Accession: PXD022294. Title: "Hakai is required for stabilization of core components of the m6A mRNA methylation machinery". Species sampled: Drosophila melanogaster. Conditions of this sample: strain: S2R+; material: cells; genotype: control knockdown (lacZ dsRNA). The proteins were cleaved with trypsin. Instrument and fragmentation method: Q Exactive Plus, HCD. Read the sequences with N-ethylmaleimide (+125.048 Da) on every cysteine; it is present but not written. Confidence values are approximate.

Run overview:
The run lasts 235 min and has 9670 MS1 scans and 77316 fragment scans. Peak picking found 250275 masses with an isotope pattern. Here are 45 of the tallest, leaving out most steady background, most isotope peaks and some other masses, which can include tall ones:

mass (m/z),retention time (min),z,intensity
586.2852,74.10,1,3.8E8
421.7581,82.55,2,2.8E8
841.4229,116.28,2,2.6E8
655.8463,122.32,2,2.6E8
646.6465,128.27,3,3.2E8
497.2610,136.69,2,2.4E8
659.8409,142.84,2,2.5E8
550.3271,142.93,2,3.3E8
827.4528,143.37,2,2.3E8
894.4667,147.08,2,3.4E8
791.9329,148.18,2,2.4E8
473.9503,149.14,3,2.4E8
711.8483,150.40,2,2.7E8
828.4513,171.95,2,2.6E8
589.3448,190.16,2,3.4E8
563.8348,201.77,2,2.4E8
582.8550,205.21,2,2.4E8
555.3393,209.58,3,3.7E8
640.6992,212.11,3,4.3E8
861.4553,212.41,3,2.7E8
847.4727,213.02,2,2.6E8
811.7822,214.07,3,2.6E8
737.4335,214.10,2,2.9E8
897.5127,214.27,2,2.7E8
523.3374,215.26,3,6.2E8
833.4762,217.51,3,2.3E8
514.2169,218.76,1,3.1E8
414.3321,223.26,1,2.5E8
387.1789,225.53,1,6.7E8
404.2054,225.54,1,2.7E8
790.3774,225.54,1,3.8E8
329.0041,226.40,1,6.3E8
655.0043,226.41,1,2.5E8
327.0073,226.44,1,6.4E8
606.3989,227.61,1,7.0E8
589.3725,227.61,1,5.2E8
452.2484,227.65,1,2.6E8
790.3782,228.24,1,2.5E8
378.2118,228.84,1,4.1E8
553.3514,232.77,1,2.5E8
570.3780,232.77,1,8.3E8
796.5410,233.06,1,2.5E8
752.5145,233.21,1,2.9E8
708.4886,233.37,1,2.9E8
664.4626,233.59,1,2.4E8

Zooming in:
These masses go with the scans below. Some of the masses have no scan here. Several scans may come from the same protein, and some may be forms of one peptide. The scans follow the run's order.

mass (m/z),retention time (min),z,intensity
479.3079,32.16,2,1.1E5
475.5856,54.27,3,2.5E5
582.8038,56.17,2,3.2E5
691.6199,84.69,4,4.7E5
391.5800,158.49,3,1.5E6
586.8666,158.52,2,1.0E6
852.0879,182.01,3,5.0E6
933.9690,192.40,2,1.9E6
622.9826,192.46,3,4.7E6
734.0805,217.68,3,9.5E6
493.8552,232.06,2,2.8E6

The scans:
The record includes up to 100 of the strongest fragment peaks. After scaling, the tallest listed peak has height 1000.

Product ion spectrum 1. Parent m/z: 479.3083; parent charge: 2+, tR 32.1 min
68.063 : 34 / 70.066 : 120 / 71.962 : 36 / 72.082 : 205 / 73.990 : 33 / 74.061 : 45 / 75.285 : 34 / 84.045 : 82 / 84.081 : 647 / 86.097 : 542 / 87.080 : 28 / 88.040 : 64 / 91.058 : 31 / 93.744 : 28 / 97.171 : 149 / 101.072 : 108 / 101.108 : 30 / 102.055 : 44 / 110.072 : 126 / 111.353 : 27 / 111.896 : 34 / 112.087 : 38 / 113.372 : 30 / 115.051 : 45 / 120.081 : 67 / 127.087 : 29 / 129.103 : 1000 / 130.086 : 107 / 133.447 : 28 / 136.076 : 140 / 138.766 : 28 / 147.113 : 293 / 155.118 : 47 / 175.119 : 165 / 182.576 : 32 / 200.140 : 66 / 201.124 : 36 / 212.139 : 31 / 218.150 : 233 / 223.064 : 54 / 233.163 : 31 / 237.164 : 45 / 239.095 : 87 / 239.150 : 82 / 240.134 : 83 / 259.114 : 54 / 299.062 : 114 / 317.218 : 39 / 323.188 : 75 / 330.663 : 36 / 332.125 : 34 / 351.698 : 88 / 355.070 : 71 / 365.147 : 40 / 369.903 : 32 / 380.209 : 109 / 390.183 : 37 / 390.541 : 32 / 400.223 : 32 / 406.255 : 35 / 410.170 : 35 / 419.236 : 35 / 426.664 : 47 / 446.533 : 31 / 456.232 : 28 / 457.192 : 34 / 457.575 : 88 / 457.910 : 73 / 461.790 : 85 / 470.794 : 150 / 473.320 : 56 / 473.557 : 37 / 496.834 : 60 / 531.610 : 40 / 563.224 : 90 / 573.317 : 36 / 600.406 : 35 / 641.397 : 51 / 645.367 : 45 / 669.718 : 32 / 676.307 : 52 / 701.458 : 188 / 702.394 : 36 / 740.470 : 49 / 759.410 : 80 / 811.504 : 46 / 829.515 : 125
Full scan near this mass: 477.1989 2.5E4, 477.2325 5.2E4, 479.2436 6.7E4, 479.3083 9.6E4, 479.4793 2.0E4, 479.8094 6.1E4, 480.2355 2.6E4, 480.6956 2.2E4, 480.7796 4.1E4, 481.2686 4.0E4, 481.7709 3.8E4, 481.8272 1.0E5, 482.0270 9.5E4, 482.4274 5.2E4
Fragment annotation: 147.113 is y1 | 218.150 is y2 | 317.218 is y3 | 600.406 is y6 | 701.458 is y7 | 829.515 is y8 | 641.397 is b6 | 740.470 is b7 | 811.504 is b8 | 406.255 is b8^2+ | 129.103 is y1-H2O | 130.086 is y1-NH3 | 200.140 is y2-H2O | 201.124 is y2-NH3 | 239.150 is b2-H2O | 240.134 is b2-NH3 | 101.108 is a1 | 470.794 is precursor-NH3^2+ | 72.082 is imm V | 74.061 is imm T | 84.045 is imm Q-NH3 | 84.081 is imm K-NH3 | 86.097 is imm L/I | 101.072 is imm Q
Rank 1: KQTAVLVAK (prob. 99%)
Likely co-fragmented peptide: DRM[Oxidation]GSIGGGDGIKR/3 at m/z 478.91, with 175.119 is y1 | 473.320 is y4 | 563.224 is b5 | 645.367 is y6 | 676.307 is b6 | 702.394 is y7 | 759.410 is y8

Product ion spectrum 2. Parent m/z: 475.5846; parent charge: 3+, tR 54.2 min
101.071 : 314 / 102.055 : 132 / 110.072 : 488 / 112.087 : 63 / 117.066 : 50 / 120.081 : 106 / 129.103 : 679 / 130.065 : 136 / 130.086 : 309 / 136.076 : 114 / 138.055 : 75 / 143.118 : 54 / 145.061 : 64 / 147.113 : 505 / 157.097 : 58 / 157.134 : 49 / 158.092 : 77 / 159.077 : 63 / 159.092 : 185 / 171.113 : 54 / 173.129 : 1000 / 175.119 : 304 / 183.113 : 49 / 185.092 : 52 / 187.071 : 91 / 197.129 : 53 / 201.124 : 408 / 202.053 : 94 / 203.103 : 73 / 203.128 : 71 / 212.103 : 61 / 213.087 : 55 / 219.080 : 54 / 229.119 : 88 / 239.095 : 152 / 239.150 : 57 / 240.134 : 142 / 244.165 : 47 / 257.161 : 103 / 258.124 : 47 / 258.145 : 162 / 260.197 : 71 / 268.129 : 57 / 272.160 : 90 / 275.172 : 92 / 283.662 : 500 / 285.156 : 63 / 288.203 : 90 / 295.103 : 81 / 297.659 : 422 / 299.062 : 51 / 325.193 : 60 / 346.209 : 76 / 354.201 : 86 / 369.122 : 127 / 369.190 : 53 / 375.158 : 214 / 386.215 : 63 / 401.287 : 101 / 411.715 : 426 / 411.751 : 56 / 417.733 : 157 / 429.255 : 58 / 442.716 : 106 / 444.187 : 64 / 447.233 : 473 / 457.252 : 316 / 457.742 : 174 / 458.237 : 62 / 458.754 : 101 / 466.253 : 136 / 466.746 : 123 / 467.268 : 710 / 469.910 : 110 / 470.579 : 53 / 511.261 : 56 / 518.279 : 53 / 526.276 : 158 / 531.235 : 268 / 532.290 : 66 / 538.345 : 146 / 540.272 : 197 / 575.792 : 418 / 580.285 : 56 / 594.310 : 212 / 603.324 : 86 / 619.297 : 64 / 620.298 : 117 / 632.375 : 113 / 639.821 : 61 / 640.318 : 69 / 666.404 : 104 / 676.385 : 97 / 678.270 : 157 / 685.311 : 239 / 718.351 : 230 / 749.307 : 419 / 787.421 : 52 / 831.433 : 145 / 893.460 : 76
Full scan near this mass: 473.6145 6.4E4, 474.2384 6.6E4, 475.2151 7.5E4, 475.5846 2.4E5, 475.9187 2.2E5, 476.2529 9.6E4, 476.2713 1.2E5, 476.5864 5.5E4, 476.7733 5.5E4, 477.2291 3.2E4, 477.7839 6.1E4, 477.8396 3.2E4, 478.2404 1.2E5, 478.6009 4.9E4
Fragment annotation: 147.113 is y1 | 275.172 is y2 | 346.209 is y3 | 532.290 is y4 | 603.324 is y5 | 718.351 is y6 | 831.433 is y7 | 386.215 is b3 | 457.252 is b4 | 594.310 is b5 | 297.659 is b5^2+ | 354.201 is b6^2+ | 411.715 is b7^2+ | 893.460 is b8 | 447.233 is b8^2+ | 540.272 is b9^2+ | 575.792 is b10^2+ | 639.821 is b11^2+ | 129.103 is y1-H2O | 130.086 is y1-NH3 | 257.161 is y2-H2O | 258.145 is y2-NH3 | 511.261 is y9-H2O^2+ | 369.190 is b3-NH3 | 429.255 is a4 | 469.910 is precursor-NH3^3+ | 444.187 is internal-DAWA | 101.071 is imm Q | 110.072 is imm H | 112.087 is imm R-NH3 | 159.092 is imm W | 640.318 is b11^2+ isotope
Rank 1: RTQAHLDAWAQK (prob. 99%)

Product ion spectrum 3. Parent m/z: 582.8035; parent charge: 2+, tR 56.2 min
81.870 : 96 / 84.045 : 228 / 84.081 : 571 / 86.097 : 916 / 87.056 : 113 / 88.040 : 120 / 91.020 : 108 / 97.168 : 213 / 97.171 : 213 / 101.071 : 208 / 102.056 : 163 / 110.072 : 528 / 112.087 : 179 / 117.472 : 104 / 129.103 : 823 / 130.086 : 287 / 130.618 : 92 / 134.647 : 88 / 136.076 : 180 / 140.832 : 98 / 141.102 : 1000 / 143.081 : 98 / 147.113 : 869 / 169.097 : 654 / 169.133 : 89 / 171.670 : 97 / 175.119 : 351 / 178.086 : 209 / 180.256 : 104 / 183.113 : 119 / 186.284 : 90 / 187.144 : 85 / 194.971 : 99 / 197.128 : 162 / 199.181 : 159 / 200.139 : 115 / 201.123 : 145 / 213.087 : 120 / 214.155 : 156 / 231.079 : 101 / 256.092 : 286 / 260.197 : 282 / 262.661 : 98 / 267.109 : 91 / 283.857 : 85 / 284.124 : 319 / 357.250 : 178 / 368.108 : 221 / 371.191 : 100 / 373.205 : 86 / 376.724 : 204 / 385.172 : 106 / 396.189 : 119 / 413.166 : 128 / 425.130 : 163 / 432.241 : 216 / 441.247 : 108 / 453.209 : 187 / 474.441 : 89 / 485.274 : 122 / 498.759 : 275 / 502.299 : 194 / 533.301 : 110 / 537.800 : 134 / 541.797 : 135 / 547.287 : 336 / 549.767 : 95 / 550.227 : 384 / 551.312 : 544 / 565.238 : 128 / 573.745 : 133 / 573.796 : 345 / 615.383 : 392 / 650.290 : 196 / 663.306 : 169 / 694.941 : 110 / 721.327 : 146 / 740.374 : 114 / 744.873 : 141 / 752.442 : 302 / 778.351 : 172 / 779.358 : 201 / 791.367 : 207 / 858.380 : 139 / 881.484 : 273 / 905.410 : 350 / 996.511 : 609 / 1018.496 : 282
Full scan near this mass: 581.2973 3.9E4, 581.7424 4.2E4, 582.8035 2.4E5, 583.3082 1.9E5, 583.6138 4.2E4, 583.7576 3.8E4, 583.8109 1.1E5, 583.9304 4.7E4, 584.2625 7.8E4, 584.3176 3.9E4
Fragment annotation: none
Rank 1: unassigned

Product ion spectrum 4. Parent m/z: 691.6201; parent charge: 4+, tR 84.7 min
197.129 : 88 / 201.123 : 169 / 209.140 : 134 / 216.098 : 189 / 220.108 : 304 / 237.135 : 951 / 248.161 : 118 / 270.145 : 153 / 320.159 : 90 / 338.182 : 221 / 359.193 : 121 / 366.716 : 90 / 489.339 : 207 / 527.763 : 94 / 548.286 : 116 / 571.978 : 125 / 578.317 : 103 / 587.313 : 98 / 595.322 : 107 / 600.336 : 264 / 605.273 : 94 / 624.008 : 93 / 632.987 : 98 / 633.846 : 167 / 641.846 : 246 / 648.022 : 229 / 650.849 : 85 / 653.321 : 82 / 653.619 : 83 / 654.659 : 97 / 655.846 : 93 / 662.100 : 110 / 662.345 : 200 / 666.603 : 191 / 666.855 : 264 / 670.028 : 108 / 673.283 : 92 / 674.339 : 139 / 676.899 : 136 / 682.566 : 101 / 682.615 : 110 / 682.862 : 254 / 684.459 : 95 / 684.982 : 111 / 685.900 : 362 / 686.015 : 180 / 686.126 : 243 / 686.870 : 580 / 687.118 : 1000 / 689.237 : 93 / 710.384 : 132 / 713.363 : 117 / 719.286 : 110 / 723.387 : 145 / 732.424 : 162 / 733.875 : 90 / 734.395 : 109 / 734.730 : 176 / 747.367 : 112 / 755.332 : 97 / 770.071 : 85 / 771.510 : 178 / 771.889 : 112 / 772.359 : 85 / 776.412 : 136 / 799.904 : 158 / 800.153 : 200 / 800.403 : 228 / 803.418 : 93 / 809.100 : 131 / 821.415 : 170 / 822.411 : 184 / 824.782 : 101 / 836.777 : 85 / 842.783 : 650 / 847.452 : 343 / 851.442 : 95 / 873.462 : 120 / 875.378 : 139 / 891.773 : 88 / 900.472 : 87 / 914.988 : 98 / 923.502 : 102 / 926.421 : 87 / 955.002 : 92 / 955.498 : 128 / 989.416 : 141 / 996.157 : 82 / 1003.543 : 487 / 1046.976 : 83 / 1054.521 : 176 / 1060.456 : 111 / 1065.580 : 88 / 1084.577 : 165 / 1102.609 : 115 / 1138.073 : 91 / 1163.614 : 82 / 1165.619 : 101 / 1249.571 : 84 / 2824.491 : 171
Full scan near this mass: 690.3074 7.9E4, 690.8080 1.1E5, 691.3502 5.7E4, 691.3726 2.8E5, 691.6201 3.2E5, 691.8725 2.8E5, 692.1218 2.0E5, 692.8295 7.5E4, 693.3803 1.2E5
Fragment annotation: none
Rank 1: not identified

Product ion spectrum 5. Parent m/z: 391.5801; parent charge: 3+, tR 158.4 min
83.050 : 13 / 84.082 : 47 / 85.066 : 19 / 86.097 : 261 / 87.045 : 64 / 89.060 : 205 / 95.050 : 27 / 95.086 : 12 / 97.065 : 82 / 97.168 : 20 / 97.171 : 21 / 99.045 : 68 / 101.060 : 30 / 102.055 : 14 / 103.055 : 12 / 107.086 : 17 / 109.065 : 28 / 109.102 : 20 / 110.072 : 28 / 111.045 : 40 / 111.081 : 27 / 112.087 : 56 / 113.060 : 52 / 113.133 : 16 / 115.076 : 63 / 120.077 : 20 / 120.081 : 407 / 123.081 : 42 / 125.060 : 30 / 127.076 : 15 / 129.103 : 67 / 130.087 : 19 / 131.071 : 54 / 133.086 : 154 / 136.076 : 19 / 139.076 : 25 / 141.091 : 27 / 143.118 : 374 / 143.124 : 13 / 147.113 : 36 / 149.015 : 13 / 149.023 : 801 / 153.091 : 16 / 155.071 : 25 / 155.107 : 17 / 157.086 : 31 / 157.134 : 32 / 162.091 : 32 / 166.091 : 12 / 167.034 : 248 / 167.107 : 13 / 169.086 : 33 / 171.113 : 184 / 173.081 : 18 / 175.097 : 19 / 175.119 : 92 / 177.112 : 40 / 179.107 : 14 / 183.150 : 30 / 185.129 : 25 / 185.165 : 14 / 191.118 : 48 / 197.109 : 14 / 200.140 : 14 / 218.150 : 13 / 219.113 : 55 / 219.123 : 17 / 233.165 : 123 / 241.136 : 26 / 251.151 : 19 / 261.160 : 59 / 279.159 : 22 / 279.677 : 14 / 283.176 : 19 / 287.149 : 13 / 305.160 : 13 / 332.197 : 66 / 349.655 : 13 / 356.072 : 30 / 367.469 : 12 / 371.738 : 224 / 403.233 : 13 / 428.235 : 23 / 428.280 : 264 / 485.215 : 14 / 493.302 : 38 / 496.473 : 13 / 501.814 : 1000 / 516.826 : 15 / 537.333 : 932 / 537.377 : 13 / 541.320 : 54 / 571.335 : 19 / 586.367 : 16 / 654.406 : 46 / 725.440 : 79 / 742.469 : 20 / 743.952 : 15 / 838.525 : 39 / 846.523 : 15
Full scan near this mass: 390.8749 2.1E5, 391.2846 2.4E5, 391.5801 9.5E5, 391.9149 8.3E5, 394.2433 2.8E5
Fragment annotation: 175.119 is y1 | 279.677 is y4^2+ | 742.469 is y6 | 371.738 is y6^2+ | 428.280 is y7^2+ | 501.814 is y8^2+ | 537.333 is y9^2+ | 171.113 is b2 | 428.235 is y3-NH3 | 541.320 is y4-NH3 | 654.406 is y5-NH3 | 725.440 is y6-NH3 | 838.525 is y7-NH3 | 493.302 is y8-NH3^2+ | 143.118 is a2 | 157.134 is internal-LA-CO | 185.129 is internal-LA | 191.118 is internal-AF-CO | 219.113 is internal-AF | 233.165 is internal-FL-CO | 261.160 is internal-FL | 332.197 is internal-AFL | 403.233 is internal-AFLA | 86.097 is imm L/I | 112.087 is imm R-NH3 | 120.081 is imm F
Rank 1: VAFLALLNRR (prob. 98%)

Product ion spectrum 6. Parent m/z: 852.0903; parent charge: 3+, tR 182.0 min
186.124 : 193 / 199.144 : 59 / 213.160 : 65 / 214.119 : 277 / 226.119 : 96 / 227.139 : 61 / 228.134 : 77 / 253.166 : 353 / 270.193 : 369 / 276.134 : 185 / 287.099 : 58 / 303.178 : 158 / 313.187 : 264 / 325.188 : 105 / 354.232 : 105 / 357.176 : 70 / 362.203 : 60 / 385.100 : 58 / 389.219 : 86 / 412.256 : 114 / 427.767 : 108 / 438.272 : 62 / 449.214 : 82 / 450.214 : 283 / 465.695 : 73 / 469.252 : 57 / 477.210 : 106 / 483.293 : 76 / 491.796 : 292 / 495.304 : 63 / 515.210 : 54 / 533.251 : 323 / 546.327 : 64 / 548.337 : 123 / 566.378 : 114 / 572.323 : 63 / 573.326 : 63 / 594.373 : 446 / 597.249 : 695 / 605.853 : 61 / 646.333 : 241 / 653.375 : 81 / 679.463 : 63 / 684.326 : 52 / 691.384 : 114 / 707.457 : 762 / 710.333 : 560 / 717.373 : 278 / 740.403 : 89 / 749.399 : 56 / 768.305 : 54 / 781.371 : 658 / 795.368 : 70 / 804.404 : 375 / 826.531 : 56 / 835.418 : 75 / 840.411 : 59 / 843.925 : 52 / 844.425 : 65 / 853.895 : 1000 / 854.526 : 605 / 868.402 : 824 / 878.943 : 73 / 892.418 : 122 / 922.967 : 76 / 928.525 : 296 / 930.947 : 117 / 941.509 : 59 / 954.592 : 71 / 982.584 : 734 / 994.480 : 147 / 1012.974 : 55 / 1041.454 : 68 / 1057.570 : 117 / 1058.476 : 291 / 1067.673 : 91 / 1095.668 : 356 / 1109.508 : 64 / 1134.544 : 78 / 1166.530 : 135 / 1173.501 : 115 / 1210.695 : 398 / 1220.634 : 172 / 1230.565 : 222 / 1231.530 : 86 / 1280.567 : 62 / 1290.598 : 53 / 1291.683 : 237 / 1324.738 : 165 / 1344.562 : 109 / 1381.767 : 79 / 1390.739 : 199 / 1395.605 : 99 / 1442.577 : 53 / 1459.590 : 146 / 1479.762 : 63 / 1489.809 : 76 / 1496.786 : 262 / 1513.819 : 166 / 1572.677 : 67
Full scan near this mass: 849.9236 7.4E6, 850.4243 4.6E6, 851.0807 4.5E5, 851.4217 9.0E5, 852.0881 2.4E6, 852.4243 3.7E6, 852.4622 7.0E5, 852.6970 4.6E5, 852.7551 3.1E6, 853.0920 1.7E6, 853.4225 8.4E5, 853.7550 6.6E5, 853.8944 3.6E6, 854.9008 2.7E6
Fragment annotation: none
Rank 1: unidentified

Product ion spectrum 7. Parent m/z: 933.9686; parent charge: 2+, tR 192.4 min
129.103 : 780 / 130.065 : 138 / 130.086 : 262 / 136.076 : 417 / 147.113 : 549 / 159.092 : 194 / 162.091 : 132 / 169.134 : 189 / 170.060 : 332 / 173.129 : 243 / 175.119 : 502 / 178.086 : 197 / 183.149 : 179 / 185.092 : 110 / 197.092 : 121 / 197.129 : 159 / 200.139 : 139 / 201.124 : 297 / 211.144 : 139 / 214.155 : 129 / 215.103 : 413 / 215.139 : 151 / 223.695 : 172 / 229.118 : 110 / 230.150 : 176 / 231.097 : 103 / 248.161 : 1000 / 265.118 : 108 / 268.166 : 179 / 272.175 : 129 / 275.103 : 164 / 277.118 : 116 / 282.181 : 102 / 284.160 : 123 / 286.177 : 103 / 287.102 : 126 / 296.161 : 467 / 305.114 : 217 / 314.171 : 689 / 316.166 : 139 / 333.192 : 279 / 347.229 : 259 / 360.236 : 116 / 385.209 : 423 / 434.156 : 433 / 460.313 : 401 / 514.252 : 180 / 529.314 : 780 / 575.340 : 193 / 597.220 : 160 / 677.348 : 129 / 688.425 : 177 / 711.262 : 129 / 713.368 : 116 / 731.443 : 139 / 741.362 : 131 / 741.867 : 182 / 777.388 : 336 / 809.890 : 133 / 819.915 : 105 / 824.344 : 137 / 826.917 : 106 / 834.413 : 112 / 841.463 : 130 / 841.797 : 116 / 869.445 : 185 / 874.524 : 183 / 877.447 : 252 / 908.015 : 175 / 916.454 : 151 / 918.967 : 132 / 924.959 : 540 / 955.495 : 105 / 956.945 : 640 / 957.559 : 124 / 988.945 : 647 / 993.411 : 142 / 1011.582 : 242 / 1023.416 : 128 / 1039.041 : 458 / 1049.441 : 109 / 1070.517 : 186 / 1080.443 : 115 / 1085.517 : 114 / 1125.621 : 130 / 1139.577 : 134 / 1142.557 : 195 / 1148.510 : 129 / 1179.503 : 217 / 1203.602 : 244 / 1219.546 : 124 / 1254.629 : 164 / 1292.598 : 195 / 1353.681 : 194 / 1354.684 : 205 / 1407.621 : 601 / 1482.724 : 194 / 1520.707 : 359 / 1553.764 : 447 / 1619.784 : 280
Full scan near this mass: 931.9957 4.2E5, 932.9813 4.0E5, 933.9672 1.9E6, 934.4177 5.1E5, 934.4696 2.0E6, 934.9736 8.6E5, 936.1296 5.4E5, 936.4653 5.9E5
Fragment annotation: 147.113 is y1 | 248.161 is y2 | 347.229 is y3 | 460.313 is y4 | 575.340 is y5 | 688.425 is y6 | 874.524 is y8 | 1011.582 is y9 | 1125.621 is y10 | 1353.681 is y11 | 677.348 is y11^2+ | 1482.724 is y12 | 741.867 is y12^2+ | 1553.764 is y13 | 777.388 is y13^2+ | 826.917 is y14^2+ | 877.447 is y15^2+ | 215.103 is b2 | 314.171 is b3 | 385.209 is b4 | 514.252 is b5 | 993.411 is b8 | 1080.443 is b9 | 1179.503 is b10 | 1292.598 is b11 | 1407.621 is b12 | 1520.707 is b13 | 1619.784 is b14 | 129.103 is y1-H2O | 130.086 is y1-NH3 | 230.150 is y2-H2O | 197.092 is b2-H2O | 296.161 is b3-H2O | 286.177 is a3 | 924.959 is precursor-H2O^2+ | 173.129 is internal-TV-CO | 201.124 is internal-TV | 229.118 is internal-LD | 1354.684 is y11 isotope
Rank 1: [Acetyl]-ATVAECNHSVLDLVTK (prob. 99%)

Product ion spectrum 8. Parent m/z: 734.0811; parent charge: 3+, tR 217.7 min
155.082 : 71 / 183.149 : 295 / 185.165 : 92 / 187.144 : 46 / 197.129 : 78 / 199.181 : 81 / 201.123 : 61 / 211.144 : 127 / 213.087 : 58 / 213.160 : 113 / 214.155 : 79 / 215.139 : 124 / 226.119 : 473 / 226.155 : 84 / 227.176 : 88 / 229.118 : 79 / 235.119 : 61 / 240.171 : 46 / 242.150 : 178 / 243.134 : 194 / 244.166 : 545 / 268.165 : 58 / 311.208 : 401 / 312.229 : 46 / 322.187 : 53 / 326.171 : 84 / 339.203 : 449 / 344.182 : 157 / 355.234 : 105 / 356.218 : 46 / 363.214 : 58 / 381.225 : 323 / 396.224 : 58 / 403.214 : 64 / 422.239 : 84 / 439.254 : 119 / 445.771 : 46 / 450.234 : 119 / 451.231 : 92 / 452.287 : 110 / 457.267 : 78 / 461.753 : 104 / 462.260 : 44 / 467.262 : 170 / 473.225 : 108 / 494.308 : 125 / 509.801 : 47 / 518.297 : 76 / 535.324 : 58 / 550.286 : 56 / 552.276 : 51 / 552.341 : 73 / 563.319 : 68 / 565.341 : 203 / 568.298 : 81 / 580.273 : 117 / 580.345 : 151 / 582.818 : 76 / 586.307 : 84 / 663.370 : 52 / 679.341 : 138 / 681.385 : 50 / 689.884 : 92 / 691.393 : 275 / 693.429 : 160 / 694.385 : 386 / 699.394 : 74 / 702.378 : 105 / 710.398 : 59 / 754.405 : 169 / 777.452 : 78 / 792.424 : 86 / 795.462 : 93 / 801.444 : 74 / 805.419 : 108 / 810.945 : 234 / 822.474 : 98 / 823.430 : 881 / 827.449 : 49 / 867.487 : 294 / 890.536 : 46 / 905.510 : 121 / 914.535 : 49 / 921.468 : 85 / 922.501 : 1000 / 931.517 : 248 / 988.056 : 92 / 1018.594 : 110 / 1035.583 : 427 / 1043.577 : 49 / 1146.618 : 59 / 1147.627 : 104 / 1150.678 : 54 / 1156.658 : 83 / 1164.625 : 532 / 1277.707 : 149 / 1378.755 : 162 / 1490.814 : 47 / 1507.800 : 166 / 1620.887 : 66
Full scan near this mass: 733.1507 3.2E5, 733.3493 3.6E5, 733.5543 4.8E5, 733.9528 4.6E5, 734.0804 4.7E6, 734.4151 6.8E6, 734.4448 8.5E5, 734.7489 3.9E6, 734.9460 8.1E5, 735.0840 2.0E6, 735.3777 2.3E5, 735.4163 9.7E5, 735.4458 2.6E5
Fragment annotation: 244.166 is y2 | 381.225 is y3 | 494.308 is y4 | 565.341 is y5 | 694.385 is y6 | 823.430 is y7 | 922.501 is y8 | 461.753 is y8^2+ | 1035.583 is y9 | 518.297 is y9^2+ | 1164.625 is y10 | 582.818 is y10^2+ | 1277.707 is y11 | 1378.755 is y12 | 689.884 is y12^2+ | 1507.800 is y13 | 754.405 is y13^2+ | 1620.887 is y14 | 810.945 is y14^2+ | 867.487 is y15^2+ | 931.517 is y16^2+ | 988.056 is y17^2+ | 691.393 is y18^3+ | 710.398 is y19^3+ | 226.119 is b3 | 339.203 is b4 | 467.262 is b5 | 580.345 is b6 | 693.429 is b7 | 822.474 is b8 | 226.155 is y2-H2O | 363.214 is y3-H2O | 805.419 is y7-H2O | 403.214 is y7-H2O^2+ | 1146.618 is y10-H2O | 450.234 is b5-NH3 | 563.319 is b6-NH3 | 905.510 is b9-H2O | 1018.594 is b10-H2O | 1147.627 is b11-H2O | 311.208 is a4 | 155.082 is internal-GP | 183.149 is internal-PL-CO | 185.165 is internal-IV-CO | 187.144 is internal-TI-CO | 197.129 is internal-TI-H2O | 199.181 is internal-LI-CO | 201.123 is internal-VE-CO | 211.144 is internal-PL | 213.160 is internal-IV | 214.155 is internal-LQ-CO | 215.139 is internal-TI | 227.176 is internal-LI | 229.118 is internal-VE | 235.119 is internal-HP | 242.150 is internal-LQ | 243.134 is internal-IE | 268.165 is internal-GPL | 322.187 is internal-ALH | 326.171 is internal-IET-H2O | 344.182 is internal-IET | 355.234 is internal-LQL | 356.218 is internal-LIE | 396.224 is internal-GPLQ | 451.231 is internal-EALH | 452.287 is internal-PLQL | 457.267 is internal-LIET | 473.225 is internal-ETIE
Rank 1: AGPLQLIETIEIVEEALHPK (prob. 99%)

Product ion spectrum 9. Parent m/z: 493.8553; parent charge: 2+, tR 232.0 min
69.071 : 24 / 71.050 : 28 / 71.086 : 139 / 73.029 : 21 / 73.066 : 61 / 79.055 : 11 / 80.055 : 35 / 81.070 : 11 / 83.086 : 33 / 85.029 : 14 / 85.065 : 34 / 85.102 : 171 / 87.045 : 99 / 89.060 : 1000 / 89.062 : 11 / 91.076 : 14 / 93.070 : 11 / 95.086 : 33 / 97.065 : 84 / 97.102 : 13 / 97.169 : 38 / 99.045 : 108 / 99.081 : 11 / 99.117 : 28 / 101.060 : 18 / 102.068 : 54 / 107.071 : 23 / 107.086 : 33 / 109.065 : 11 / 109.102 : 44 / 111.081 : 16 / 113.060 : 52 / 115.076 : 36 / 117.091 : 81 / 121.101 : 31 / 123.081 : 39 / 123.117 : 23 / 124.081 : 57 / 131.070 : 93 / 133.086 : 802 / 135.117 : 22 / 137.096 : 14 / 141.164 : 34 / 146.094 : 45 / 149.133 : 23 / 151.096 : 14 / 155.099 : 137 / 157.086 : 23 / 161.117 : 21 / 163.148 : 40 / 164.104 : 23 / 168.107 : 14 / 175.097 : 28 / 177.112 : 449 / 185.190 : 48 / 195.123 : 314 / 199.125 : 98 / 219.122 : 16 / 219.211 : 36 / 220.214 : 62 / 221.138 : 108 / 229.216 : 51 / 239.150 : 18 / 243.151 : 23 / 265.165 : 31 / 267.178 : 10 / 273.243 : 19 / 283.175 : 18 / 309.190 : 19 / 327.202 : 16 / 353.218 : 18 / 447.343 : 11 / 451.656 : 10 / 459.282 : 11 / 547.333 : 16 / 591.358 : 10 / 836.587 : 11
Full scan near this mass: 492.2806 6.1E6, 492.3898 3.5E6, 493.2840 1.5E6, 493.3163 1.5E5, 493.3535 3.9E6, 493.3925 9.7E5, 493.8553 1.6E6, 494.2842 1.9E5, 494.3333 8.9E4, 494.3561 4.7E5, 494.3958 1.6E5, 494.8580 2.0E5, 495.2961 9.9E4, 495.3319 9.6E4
Fragment annotation: none
Rank 1: no reliable match

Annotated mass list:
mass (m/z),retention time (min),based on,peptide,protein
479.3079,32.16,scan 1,KQTAVLVAK,Grip163
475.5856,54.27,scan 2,RTQAHLDAWAQK,Grip163
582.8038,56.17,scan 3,unknown,-
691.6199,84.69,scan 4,unknown,-
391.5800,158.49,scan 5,VAFLALLNRR,Grip163
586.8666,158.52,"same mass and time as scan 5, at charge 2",VAFLALLNRR,Grip163
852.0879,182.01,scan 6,unknown,-
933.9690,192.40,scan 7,[Acetyl]-ATVAECNHSVLDLVTK,Grip163
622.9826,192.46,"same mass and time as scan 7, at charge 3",[Acetyl]-ATVAECNHSVLDLVTK,Grip163
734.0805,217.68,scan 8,AGPLQLIETIEIVEEALHPK,Grip163
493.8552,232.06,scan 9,unknown,-

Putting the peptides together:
- Scans 1, 2, 5, 7 and 8: 5 peptides of RE01412p (Grip163, Q8MT65). These scans cover residues 2-17, 31-39, 116-135, 579-590 and 1240-1249 of its 1351 residues.